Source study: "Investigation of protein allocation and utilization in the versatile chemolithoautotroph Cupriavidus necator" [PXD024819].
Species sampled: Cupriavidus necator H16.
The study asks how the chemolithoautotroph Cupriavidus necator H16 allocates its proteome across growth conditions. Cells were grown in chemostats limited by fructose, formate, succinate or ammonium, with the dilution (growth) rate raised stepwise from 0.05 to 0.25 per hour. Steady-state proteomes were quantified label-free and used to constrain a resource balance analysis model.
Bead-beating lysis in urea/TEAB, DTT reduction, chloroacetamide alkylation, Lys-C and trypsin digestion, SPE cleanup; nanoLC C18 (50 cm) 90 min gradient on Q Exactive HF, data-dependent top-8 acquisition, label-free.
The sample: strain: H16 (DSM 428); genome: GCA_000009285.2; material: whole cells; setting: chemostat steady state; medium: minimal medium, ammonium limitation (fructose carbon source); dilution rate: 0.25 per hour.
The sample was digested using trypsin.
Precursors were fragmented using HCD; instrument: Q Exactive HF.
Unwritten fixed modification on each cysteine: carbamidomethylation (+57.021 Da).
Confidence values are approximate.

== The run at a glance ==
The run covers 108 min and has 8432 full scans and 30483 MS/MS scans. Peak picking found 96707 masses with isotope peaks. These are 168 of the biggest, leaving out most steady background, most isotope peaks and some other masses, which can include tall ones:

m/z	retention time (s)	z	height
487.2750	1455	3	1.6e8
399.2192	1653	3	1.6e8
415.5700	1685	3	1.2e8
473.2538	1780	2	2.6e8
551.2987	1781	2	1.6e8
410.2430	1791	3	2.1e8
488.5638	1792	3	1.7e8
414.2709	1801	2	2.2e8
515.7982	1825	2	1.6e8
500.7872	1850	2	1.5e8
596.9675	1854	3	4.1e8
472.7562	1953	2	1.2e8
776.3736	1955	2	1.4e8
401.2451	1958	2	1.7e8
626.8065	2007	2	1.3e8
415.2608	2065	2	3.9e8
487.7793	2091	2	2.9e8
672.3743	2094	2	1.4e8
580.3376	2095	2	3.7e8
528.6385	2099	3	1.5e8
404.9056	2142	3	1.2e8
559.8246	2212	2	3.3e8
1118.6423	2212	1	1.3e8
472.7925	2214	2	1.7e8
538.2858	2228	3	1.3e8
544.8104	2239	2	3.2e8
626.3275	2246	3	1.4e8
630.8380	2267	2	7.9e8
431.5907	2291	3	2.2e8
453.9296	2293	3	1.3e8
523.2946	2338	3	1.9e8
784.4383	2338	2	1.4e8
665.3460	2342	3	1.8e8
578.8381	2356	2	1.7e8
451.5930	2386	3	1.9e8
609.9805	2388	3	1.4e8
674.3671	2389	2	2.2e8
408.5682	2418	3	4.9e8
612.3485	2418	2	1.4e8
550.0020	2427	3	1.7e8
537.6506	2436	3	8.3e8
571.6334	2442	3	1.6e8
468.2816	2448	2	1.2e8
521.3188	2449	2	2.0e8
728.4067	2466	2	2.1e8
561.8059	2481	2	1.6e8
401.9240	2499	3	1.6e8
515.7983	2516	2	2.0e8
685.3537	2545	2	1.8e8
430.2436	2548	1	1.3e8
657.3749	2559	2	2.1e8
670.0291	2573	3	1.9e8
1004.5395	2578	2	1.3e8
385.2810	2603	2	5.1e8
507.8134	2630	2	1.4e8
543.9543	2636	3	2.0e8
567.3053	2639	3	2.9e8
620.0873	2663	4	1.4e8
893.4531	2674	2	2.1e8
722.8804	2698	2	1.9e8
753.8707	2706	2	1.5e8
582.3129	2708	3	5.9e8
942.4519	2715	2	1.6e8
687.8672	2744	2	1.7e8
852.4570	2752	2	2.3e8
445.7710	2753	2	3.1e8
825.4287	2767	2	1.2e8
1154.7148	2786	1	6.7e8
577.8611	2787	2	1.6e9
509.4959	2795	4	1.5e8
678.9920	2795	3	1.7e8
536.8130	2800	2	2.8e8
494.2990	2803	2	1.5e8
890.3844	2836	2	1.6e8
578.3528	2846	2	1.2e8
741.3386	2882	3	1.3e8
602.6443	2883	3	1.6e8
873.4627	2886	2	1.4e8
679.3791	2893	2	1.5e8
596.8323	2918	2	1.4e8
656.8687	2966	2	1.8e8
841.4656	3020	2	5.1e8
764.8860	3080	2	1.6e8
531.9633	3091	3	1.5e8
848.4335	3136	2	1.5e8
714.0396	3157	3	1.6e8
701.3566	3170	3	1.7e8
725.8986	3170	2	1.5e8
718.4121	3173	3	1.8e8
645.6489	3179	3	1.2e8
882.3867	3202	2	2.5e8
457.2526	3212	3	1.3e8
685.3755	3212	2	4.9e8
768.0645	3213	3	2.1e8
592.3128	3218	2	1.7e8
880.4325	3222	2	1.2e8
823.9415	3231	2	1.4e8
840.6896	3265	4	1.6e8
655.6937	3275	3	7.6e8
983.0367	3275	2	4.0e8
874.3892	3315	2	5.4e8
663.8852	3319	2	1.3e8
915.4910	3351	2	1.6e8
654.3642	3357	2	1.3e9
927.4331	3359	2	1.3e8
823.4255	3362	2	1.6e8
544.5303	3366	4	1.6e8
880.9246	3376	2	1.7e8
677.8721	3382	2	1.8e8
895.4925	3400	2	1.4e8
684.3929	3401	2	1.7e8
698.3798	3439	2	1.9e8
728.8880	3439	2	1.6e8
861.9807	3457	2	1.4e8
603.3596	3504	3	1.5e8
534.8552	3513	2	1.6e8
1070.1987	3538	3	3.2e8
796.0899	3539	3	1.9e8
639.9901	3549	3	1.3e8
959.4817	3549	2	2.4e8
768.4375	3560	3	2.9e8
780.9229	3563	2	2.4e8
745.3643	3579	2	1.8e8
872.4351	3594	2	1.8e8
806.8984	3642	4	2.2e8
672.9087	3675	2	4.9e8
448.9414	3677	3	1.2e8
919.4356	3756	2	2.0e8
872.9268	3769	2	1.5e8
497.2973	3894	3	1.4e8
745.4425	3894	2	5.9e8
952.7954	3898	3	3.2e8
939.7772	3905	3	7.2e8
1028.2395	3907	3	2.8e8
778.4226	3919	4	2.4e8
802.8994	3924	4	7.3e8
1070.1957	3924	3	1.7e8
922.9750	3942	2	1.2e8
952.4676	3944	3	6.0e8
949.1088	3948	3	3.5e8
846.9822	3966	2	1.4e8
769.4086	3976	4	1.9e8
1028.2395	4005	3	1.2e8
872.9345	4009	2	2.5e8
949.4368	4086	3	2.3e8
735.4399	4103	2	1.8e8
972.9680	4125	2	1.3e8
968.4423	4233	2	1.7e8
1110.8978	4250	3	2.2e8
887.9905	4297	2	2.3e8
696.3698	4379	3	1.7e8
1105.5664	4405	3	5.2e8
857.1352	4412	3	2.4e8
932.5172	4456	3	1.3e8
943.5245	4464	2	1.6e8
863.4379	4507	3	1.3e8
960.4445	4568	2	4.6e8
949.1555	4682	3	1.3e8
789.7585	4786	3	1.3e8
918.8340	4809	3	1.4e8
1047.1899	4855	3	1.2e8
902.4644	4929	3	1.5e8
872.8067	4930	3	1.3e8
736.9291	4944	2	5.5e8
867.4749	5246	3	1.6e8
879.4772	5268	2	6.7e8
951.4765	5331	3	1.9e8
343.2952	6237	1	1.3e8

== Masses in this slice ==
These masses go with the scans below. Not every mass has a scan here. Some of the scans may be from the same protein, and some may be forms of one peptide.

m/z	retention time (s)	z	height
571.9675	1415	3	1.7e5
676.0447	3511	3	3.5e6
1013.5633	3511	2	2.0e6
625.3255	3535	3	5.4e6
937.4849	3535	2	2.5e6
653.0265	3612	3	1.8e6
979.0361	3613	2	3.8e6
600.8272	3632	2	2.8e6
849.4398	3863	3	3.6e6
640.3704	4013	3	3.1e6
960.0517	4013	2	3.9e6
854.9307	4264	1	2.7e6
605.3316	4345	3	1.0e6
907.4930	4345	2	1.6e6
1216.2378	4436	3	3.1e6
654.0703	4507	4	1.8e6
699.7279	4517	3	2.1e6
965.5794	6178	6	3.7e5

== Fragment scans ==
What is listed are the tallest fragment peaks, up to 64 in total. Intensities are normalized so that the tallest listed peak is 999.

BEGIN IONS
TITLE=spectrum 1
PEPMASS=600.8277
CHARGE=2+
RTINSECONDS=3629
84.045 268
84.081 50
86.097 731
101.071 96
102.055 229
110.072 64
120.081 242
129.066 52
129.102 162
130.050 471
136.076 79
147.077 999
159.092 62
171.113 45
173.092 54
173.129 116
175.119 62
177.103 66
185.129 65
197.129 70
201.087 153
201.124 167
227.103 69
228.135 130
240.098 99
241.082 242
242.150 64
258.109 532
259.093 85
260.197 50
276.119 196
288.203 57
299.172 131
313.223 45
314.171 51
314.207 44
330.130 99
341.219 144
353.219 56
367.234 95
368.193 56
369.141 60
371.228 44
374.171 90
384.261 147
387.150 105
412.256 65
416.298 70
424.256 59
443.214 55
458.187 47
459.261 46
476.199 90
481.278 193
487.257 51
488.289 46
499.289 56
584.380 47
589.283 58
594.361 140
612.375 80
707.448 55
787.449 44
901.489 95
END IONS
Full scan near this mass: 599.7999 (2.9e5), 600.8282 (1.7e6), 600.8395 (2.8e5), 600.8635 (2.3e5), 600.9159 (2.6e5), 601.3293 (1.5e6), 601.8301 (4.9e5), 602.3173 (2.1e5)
Likeliest peptide: AGLGLSLLAEEQ [firm]
Peaks accounted for:
y1: 147.077
imm(L/I): 86.097
y2-H2O: 258.109
y1-NH3: 130.050
imm(E-H2O): 84.045
imm(E): 102.055
y2: 276.119
b6-H2O: 481.278
int(LS): 201.124
int(AE): 201.087
a5: 384.261
int(GLGL): 341.219
b7-H2O: 594.361
b4: 299.172
int(GLG): 228.135
int(LS-CO): 173.129
y3-H2O: 387.150
int(AEE): 330.130
a2: 101.071
y4: 476.199
y2-NH3: 259.093
b7: 612.375
int(LA): 185.129
b5: 412.256
b3: 242.150
y5: 589.283
b6: 499.289
int(LAEE): 443.214
b8-H2O: 707.448
int(AE-CO): 173.092
b2: 129.066
int(LAE): 314.171
a7: 584.380
y4-H2O: 458.187
int(GL): 171.113
int(LGLS): 371.228
int(LSL): 314.207

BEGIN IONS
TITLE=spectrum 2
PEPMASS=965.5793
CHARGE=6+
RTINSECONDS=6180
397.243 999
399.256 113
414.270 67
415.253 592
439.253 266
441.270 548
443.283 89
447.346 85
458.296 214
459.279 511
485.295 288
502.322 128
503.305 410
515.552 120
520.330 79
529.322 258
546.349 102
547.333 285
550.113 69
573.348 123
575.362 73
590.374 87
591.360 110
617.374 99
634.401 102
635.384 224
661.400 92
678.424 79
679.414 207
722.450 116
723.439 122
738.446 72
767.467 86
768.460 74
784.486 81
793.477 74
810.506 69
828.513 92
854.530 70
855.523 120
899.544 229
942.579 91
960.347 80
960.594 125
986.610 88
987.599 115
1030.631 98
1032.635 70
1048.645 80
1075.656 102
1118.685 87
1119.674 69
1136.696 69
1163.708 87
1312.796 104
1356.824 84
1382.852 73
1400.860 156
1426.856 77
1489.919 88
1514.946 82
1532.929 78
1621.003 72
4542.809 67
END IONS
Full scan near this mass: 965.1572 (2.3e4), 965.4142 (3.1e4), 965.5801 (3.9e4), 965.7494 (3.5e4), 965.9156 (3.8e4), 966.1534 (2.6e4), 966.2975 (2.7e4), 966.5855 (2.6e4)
Likeliest peptide: unidentified

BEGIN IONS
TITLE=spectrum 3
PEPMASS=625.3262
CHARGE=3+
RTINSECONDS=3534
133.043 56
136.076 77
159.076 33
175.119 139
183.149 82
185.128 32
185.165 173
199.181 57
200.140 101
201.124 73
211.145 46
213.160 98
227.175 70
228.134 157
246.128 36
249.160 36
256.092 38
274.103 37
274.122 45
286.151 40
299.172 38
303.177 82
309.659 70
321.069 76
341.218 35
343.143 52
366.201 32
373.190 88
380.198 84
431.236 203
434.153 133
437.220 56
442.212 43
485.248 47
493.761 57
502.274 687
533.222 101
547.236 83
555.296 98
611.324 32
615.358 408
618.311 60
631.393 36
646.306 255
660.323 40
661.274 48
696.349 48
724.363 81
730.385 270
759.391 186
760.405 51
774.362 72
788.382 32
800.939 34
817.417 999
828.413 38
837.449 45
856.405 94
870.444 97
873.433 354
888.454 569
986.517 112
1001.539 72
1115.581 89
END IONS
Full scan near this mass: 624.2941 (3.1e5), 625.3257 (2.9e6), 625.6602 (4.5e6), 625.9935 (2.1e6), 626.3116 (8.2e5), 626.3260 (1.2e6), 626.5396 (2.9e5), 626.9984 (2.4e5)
Likeliest peptide: VLCCIINIASDIAQQR [firm]
Peaks accounted for:
y7: 817.417
y4: 502.274
y8: 888.454
y5: 615.358
b7: 873.433
y6: 730.385
b5: 646.306
y3: 431.236
b6: 759.391
a2: 185.165
int(IN): 228.134
y1: 175.119
int(LCC): 434.153
b8: 986.517
int(IN-CO): 200.140
b4: 533.222
b2: 213.160
y8-H2O: 870.444
b7-NH3: 856.405
y10: 1115.581
b3: 373.190
int(LCCI): 547.236
y2: 303.177
int(CC): 321.069
y9: 1001.539
int(II): 227.175
a5: 618.311
int(II-CO): 199.181
imm(C(cam)): 133.043
y4-NH3: 485.248
int(LC): 274.122
y2-NH3: 286.151
int(NIA): 299.172
int(ASD-H2O): 256.092
int(ASD): 274.103
int(LC-CO): 246.128
int(IIN): 341.218
int(AS): 159.076
int(IA): 185.128

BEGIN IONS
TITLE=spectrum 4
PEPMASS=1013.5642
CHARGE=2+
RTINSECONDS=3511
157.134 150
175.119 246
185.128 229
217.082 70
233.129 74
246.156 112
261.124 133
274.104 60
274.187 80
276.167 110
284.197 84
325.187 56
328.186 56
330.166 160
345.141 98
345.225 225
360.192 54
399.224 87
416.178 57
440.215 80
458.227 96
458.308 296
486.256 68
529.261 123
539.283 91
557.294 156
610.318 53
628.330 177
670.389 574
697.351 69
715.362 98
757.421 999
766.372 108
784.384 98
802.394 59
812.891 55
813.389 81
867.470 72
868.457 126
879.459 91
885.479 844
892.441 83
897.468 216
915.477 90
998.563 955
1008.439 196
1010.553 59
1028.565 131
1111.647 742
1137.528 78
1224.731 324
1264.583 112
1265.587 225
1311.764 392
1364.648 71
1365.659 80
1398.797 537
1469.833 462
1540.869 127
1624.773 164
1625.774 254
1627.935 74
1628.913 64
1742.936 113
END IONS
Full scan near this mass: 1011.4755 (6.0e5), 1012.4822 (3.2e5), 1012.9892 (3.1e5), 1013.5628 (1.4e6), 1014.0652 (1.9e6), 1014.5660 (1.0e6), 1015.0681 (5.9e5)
Likeliest peptide: ALVDSAASSLLLQSPDIAVR [firm]
Peaks accounted for:
y7: 757.421
y9: 998.563
y8: 885.479
y10: 1111.647
y6: 670.389
y13: 1398.797
y14: 1469.833
y12: 1311.764
y11: 1224.731
y4: 458.308
y1: 175.119
b2: 185.128
y3: 345.225
b10-H2O: 897.468
b7: 628.330
b6: 557.294
a2: 157.134
b11: 1028.565
y15: 1540.869
y8-NH3: 868.457
y17: 1742.936
b8: 715.362
int(DSAA): 345.141
b9-H2O: 784.384
b6-H2O: 539.283
b10: 915.477
b4: 399.224
b3: 284.197
y2: 274.187
y8-H2O: 867.470
b8-H2O: 697.351
b5: 486.256
int(DSA): 274.104
b9: 802.394
b11-H2O: 1010.553
int(LVD): 328.186
b7-H2O: 610.318

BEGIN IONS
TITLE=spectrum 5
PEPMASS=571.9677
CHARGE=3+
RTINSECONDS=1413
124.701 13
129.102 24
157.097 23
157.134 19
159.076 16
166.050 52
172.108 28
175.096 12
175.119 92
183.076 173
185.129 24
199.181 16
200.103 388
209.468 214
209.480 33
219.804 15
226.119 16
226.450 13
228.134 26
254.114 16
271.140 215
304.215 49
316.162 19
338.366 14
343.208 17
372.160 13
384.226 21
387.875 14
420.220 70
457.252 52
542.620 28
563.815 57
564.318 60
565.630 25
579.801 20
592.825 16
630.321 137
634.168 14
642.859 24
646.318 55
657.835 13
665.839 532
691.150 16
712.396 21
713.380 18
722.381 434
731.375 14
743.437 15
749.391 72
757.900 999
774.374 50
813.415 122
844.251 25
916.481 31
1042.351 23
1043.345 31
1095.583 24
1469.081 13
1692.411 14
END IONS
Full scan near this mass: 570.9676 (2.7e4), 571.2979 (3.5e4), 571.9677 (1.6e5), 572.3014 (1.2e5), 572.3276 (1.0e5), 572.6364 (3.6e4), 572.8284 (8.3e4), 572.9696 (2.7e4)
Likeliest peptide: AQAIATLRDQPESASR [firm]
Peaks accounted for:
y14^2: 757.900
y12^2: 665.839
y13^2: 722.381
b2: 200.103
b3: 271.140
b2-NH3: 183.076
y11^2: 630.321
y15-NH3^2: 813.415
y1: 175.119
y14-NH3^2: 749.391
y4: 420.220
y6: 646.318
y7: 774.374
a2: 172.108
int(AI): 185.129
b4: 384.226
y10^2: 579.801
int(AI-CO): 157.134
y3-NH3: 316.162
y13-H2O^2: 713.380
int(SA): 159.076
int(QP): 226.119
b3-NH3: 254.114

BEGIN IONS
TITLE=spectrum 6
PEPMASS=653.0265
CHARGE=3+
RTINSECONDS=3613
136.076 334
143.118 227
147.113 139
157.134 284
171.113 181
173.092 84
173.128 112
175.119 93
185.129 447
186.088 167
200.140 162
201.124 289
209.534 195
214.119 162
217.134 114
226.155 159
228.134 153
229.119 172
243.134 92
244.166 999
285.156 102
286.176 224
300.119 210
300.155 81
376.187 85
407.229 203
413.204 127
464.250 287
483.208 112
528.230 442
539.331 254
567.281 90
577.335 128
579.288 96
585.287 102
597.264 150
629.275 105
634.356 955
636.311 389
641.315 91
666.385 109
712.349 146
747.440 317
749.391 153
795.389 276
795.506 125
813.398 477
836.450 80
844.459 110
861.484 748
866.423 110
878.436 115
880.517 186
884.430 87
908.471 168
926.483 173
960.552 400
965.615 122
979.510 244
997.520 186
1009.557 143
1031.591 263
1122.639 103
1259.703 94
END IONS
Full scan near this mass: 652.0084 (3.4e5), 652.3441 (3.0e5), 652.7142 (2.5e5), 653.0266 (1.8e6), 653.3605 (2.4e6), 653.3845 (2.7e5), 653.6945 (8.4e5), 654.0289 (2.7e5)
Likeliest peptide: IATPSDIDLAVNLGLGYPK [firm]
Peaks accounted for:
y2: 244.166
y6: 634.356
y8: 861.484
b8: 813.398
b2: 185.129
int(PSDID): 528.230
y9: 960.552
imm(Y): 136.076
y7: 747.440
int(DI-CO): 201.124
y4: 464.250
a2: 157.134
b8-H2O: 795.389
y10: 1031.591
b10-H2O: 979.510
int(AV-CO): 143.118
b3: 286.176
int(PSD): 300.119
y3: 407.229
b10: 997.520
int(AV): 171.113
b9: 926.483
int(DI): 229.119
b9-H2O: 908.471
int(VN): 214.119
int(NL-CO): 200.140
y2-H2O: 226.155
int(NL): 228.134
y1: 147.113
y5: 577.335
int(PSDI): 413.204
y8-NH3: 844.459
int(AVN): 285.156
b6: 585.287
y12: 1259.703
int(PSDIDL): 641.315
b6-H2O: 567.281
int(AT): 173.092
int(DLA): 300.155
y16^2: 836.450

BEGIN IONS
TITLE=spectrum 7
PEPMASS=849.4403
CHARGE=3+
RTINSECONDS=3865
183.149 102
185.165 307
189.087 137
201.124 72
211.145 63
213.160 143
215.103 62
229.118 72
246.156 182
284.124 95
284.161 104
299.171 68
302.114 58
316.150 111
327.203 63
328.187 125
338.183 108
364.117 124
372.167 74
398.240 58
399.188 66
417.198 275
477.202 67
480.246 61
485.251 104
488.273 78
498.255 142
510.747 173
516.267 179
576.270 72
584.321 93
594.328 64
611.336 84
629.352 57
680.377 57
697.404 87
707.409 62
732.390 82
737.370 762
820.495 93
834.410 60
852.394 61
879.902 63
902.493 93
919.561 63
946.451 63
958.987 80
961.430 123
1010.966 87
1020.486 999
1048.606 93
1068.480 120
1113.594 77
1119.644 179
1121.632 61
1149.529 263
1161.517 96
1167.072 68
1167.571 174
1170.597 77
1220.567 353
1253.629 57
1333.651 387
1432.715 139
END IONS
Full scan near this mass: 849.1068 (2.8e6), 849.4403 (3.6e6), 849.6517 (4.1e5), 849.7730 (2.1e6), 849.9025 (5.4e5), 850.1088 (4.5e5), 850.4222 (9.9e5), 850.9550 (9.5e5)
Likeliest peptide: TSLDVIWANLVLAEPADPAAHDAR selected as M+1 [firm]
Peaks accounted for:
y10: 1020.486
y7: 737.370
y13: 1333.651
y12: 1220.567
int(VI-CO): 185.165
b4: 417.198
y11: 1149.529
y2: 246.156
b5: 516.267
y10^2: 510.747
int(VI): 213.160
b5-H2O: 498.255
y14: 1432.715
b2: 189.087
int(LDV): 328.187
int(SLD): 316.150
int(IWAN): 485.251
b3-H2O: 284.161
int(PAD): 284.124
b6-H2O: 611.336
y18^2: 958.987
a5: 488.273
b10: 1113.594
y22-NH3^2: 1170.597
int(WAN): 372.167
int(LD): 229.118
int(SL): 201.124
int(ANL): 299.171
b4-H2O: 399.188
int(NLV): 327.203
int(DV): 215.103
y8: 852.394
int(ANLV): 398.240
b6: 629.352

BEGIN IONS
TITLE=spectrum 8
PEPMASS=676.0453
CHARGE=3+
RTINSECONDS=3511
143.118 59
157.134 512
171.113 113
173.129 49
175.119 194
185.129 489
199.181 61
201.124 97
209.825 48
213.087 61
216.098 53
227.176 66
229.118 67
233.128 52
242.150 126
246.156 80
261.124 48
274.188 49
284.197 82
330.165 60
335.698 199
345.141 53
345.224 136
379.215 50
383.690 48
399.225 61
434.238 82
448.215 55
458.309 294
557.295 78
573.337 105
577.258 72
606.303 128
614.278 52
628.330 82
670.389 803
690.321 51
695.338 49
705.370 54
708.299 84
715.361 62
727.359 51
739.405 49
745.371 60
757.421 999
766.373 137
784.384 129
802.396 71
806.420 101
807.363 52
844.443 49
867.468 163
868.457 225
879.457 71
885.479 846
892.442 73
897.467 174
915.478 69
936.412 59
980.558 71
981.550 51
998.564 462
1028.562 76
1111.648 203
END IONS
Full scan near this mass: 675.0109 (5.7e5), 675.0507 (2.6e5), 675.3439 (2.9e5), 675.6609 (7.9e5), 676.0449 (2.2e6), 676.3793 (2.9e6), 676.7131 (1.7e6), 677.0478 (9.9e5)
The same neutral mass as scan 4, at another charge and at about the same time. Recurring here: that scan's y2, y3, y4, y6, y7, y8, y9 and y10.
Likeliest peptide: ALVDSAASSLLLQSPDIAVR [firm]
Peaks accounted for:
y7: 757.421
y8: 885.479
y6: 670.389
a2: 157.134
b2: 185.129
y9: 998.564
y4: 458.309
y8-NH3: 868.457
y10: 1111.648
y6^2: 335.698
y1: 175.119
b10-H2O: 897.467
y8-H2O: 867.468
y3: 345.224
b9-H2O: 784.384
int(LQ): 242.150
int(AV): 171.113
y5: 573.337
int(SL): 201.124
b3: 284.197
y8-H2O^2: 434.238
b7: 628.330
b6: 557.295
b11: 1028.562
b9: 802.396
y9-H2O: 980.558
b10: 915.478
int(DI): 229.118
int(LL): 227.176
b8: 715.361
b4: 399.225
int(PD): 213.087
int(LL-CO): 199.181
int(AV-CO): 143.118
int(QS): 216.098
int(DSAA): 345.141
y7^2: 379.215
int(SL-CO): 173.129
y7-H2O: 739.405
y2: 274.188

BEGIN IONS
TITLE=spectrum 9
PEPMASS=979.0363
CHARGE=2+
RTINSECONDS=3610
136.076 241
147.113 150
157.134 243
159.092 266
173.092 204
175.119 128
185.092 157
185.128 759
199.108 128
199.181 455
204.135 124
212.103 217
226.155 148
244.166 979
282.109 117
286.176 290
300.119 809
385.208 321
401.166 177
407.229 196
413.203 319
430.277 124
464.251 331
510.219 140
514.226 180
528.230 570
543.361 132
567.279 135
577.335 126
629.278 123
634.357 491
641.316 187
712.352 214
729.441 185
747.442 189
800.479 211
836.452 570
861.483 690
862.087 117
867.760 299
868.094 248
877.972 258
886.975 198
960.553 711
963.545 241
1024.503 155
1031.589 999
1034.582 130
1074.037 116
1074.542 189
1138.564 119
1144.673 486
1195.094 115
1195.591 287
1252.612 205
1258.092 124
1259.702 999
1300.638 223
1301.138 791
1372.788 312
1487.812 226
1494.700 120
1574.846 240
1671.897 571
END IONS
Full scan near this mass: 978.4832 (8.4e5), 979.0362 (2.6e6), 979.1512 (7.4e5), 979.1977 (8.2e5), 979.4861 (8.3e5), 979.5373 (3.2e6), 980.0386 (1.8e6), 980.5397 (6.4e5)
Same neutral mass as scan 6, at another charge and at about the same time. The peaks in common include that scan's y5, y6, y7, y8, y9, y10, y12 and y16^2.
Likeliest peptide: IATPSDIDLAVNLGLGYPK [firm]
Peaks accounted for:
y12: 1259.702
y10: 1031.589
y2: 244.166
int(PSD): 300.119
b2: 185.128
y9: 960.553
y8: 861.483
y16: 1671.897
y16^2: 836.452
int(PSDID): 528.230
y6: 634.357
y11: 1144.673
y4: 464.251
int(PSDI): 413.203
y13: 1372.788
b3: 286.176
y17-H2O^2: 877.972
a2: 157.134
imm(Y): 136.076
y15: 1574.846
y14: 1487.812
int(AT): 173.092
y17^2: 886.975
y3: 407.229
y7: 747.442
int(PSDIDL): 641.316
int(TPSD): 401.166
int(PS): 185.092
y1: 147.113
y2-H2O: 226.155
b6-H2O: 567.279
int(TP): 199.108
y5: 577.335
int(PSD-H2O): 282.109

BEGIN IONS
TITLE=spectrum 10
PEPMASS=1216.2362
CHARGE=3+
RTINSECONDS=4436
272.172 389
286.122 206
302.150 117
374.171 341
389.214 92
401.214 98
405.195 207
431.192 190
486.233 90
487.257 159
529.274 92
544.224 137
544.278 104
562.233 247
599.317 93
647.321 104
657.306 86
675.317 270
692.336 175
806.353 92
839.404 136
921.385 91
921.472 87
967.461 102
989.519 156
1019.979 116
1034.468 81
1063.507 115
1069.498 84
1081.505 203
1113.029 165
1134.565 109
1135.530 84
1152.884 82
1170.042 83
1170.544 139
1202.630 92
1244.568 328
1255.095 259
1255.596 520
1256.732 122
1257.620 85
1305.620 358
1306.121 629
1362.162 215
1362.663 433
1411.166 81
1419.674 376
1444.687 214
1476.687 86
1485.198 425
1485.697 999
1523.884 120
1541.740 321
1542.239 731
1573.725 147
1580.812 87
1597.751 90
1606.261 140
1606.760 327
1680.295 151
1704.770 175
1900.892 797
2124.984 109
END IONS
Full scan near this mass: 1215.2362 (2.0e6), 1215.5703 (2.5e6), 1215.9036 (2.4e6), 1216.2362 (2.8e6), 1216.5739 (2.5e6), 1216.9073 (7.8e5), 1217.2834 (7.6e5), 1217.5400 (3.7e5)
Likeliest peptide: MGPFELMDLTGLDVSHPVMESIYNQFYQEPR selected as M+3 [firm]
Peaks accounted for:
y25^2 M+1: 1485.697
y15: 1900.892
y26^2 M+1: 1542.239
y21^2 M+1: 1255.596
y23^2 M+1: 1362.663
y25^2: 1485.198
y2: 272.172
y24^2: 1419.674
b12: 1305.620
int(PFE): 374.171
y9: 1244.568
b15: 1606.760
y26^2: 1541.740
b6: 675.317
y21^2: 1255.095
b5: 562.233
y23^2: 1362.162
y11: 1444.687
b3: 286.122
y8: 1081.505
int(GPFE): 431.192
y5: 692.336
y13: 1704.770
int(PFEL): 487.257
y12: 1573.725
y27^2: 1606.261
y19^2 M+1: 1170.544
b5-H2O: 544.224
y6: 839.404
int(GPF): 302.150
y17: 2124.984
a6: 647.321
y7: 967.461
y3: 401.214
y4: 529.274
b7: 806.353
b8: 921.385
y27-NH3^2: 1597.751
b26^2: 1476.687
b6-H2O: 657.306
y19^2: 1170.042
y24-NH3^2: 1411.166
b9: 1034.468

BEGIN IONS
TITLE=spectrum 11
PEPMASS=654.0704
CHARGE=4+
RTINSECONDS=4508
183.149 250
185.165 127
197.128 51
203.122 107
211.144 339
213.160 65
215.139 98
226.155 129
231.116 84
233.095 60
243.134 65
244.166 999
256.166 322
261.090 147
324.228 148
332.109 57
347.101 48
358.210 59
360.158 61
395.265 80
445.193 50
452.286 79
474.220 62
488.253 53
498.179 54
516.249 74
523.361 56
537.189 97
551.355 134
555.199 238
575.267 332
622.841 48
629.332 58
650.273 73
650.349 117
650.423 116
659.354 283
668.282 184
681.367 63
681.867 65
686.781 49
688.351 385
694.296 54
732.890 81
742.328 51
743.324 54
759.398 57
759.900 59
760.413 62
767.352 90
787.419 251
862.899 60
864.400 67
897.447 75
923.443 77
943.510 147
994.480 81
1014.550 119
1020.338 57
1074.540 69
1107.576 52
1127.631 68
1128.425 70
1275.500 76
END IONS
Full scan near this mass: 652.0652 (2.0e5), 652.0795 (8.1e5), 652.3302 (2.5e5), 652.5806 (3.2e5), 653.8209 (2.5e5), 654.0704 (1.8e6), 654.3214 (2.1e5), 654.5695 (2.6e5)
Likeliest peptide: no confident match

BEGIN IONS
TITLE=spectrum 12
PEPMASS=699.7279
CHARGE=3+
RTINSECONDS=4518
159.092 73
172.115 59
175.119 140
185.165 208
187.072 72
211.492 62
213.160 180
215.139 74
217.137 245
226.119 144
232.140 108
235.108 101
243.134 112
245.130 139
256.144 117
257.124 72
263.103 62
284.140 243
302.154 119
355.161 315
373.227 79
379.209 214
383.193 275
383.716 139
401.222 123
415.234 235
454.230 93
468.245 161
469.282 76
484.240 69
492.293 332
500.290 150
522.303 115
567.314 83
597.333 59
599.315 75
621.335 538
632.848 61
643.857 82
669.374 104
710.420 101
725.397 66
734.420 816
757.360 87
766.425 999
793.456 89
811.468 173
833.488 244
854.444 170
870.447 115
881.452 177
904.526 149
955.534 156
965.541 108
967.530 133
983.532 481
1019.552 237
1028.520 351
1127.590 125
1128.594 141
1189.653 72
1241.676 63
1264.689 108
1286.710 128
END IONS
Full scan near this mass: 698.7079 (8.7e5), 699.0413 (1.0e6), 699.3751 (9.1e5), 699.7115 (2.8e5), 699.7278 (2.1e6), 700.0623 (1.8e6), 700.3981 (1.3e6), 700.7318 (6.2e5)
Likeliest peptide: LVAGQLQTPGIDAVLELFGR [firm]
Peaks accounted for:
y6: 734.420
y5: 621.335
y4: 492.293
int(PGID): 383.193
y7: 833.488
y9: 1019.552
y3: 379.209
a2: 185.165
b2: 213.160
b8: 811.468
y8: 904.526
y1: 175.119
y12: 1286.710
int(LE): 243.134
b10: 965.541
y2: 232.140
b13: 1264.689
b7: 710.420
int(PGIDA): 454.230
b8-H2O: 793.456
y12^2: 643.857
b5: 469.282
int(LE-CO): 215.139
int(DA): 187.072
int(AGQ): 257.124
y11: 1189.653

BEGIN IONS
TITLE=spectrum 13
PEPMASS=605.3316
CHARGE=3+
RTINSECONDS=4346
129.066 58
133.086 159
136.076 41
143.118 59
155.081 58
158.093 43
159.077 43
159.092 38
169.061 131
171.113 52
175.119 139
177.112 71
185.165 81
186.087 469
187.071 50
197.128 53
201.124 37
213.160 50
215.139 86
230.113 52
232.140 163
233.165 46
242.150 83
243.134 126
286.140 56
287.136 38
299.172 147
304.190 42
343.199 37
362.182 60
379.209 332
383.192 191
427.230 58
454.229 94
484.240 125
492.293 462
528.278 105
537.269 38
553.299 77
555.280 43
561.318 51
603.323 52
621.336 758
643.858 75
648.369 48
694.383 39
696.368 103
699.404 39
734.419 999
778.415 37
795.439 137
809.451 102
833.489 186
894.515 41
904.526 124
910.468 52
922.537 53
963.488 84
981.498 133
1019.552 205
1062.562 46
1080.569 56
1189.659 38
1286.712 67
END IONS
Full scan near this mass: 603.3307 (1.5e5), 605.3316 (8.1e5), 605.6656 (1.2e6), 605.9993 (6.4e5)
Against scan 12, the neutral mass is about 283.19 Da lighter. Shared peaks include that scan's y5, y6, y7, y8, y9, y11, y12 and y12^2. Moved by the same mass: that scan's b5 to 186.087 (b2 here), b7 to 427.230 (b4 here), b8 to 528.278 (b5 here), b13 to 981.498 (b10 here).
Likeliest peptide: GQLQTPGIDAVLELFGR [firm]
Peaks accounted for:
y6: 734.419
y5: 621.336
b2: 186.087
y4: 492.293
y3: 379.209
y9: 1019.552
int(PGID): 383.192
y7: 833.489
y2: 232.140
b3: 299.172
y1: 175.119
b8: 795.439
b10: 981.498
b2-NH3: 169.061
int(LE): 243.134
y8: 904.526
b5: 528.278
int(PGIDA): 454.229
int(LE-CO): 215.139
b10-H2O: 963.488
int(QL): 242.150
int(VL-CO): 185.165
int(PGIDAV): 553.299
y12^2: 643.858
y12: 1286.712
y3-NH3: 362.182
int(GI-CO): 143.118
int(PG): 155.081
b4: 427.230
b11: 1080.569
int(GID): 286.140
y5-H2O: 603.323
b9: 910.468
int(QT): 230.113
int(GI): 171.113
int(VL): 213.160
int(DA): 187.071
b11-H2O: 1062.562
int(DA-CO): 159.077
a2: 158.093
y13^2: 694.383
y11: 1189.659
int(LQT): 343.199
b8-NH3: 778.415

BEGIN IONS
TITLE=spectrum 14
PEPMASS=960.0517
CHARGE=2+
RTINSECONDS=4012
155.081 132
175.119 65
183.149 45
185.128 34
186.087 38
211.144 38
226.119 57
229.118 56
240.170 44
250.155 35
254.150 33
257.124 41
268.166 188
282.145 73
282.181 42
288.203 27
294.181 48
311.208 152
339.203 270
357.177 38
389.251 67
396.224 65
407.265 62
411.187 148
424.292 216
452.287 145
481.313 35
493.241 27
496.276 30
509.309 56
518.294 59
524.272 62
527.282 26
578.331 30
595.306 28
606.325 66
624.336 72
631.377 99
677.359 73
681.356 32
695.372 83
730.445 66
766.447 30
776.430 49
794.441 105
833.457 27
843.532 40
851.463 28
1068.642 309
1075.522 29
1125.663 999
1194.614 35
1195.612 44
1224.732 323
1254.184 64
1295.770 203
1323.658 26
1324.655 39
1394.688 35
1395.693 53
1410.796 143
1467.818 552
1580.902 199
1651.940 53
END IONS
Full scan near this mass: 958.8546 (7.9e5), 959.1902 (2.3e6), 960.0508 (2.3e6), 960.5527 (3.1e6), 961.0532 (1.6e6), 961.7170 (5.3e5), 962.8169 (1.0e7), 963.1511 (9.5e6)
Likeliest peptide: GPLALGDAVGPQLVLETLR [firm]
Peaks accounted for:
y10: 1125.663
y14: 1467.818
y11: 1224.732
y9: 1068.642
b4: 339.203
a5: 424.292
y12: 1295.770
y15: 1580.902
b3: 268.166
a4: 311.208
b5: 452.287
y13: 1410.796
b2: 155.081
b9: 794.441
y5: 631.377
b8: 695.372
b8-H2O: 677.359
b7: 624.336
y3: 389.251
y6: 730.445
b7-H2O: 606.325
y1: 175.119
int(GPQL): 396.224
y4: 518.294
int(PQ): 226.119
b6: 509.309
y16: 1651.940
b9-H2O: 776.430
int(PL-CO): 183.149
a3: 240.170
int(PLA): 282.181
y7: 843.532
int(ALGD): 357.177
int(PL): 211.144
b3-H2O: 250.155
a6: 481.313
int(LA): 185.128
int(VGP): 254.150
a9: 766.447
b10: 851.463
b10-H2O: 833.457
y2: 288.203

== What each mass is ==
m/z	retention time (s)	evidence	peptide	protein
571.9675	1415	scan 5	AQAIATLRDQPESASR	urtB
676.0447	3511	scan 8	ALVDSAASSLLLQSPDIAVR	urtB
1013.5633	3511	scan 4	ALVDSAASSLLLQSPDIAVR	urtB
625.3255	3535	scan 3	VLCCIINIASDIAQQR	paaH2
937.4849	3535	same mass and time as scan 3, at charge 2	VLCCIINIASDIAQQR	paaH2
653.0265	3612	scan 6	IATPSDIDLAVNLGLGYPK	paaH2
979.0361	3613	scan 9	IATPSDIDLAVNLGLGYPK	paaH2
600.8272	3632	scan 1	AGLGLSLLAEEQ	paaH2
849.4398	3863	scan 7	TSLDVIWANLVLAEPADPAAHDAR selected as M+1	urtB
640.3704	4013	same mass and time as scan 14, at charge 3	GPLALGDAVGPQLVLETLR	paaH2
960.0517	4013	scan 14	GPLALGDAVGPQLVLETLR	paaH2
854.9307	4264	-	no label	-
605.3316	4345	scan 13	GQLQTPGIDAVLELFGR	gltX
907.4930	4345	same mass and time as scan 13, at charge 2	GQLQTPGIDAVLELFGR	gltX
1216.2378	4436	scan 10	MGPFELMDLTGLDVSHPVMESIYNQFYQEPR selected as M+3	paaH2
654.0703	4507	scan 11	no label	-
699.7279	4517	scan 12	LVAGQLQTPGIDAVLELFGR	gltX
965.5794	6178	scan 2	no label	-

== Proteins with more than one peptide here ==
- Scans 1, 3, 6, 9, 10 and 14: 5 peptides of 3-hydroxyacyl-CoA dehydrogenase (paaH2, Q0KCM8). These scans cover residues 229-259, 422-475 and 496-507 of its 507 residues.
- Scans 4, 5, 7 and 8: 3 peptides of ABC-type transporter, permease component (urtB, Q0KCQ4). These scans cover residues 117-152 and 169-192 of its 547 residues.
- Scans 12 and 13: 2 peptides of Glutamate--tRNA ligase (gltX, Q0K926). These scans cover residues 436-455 of its 466 residues.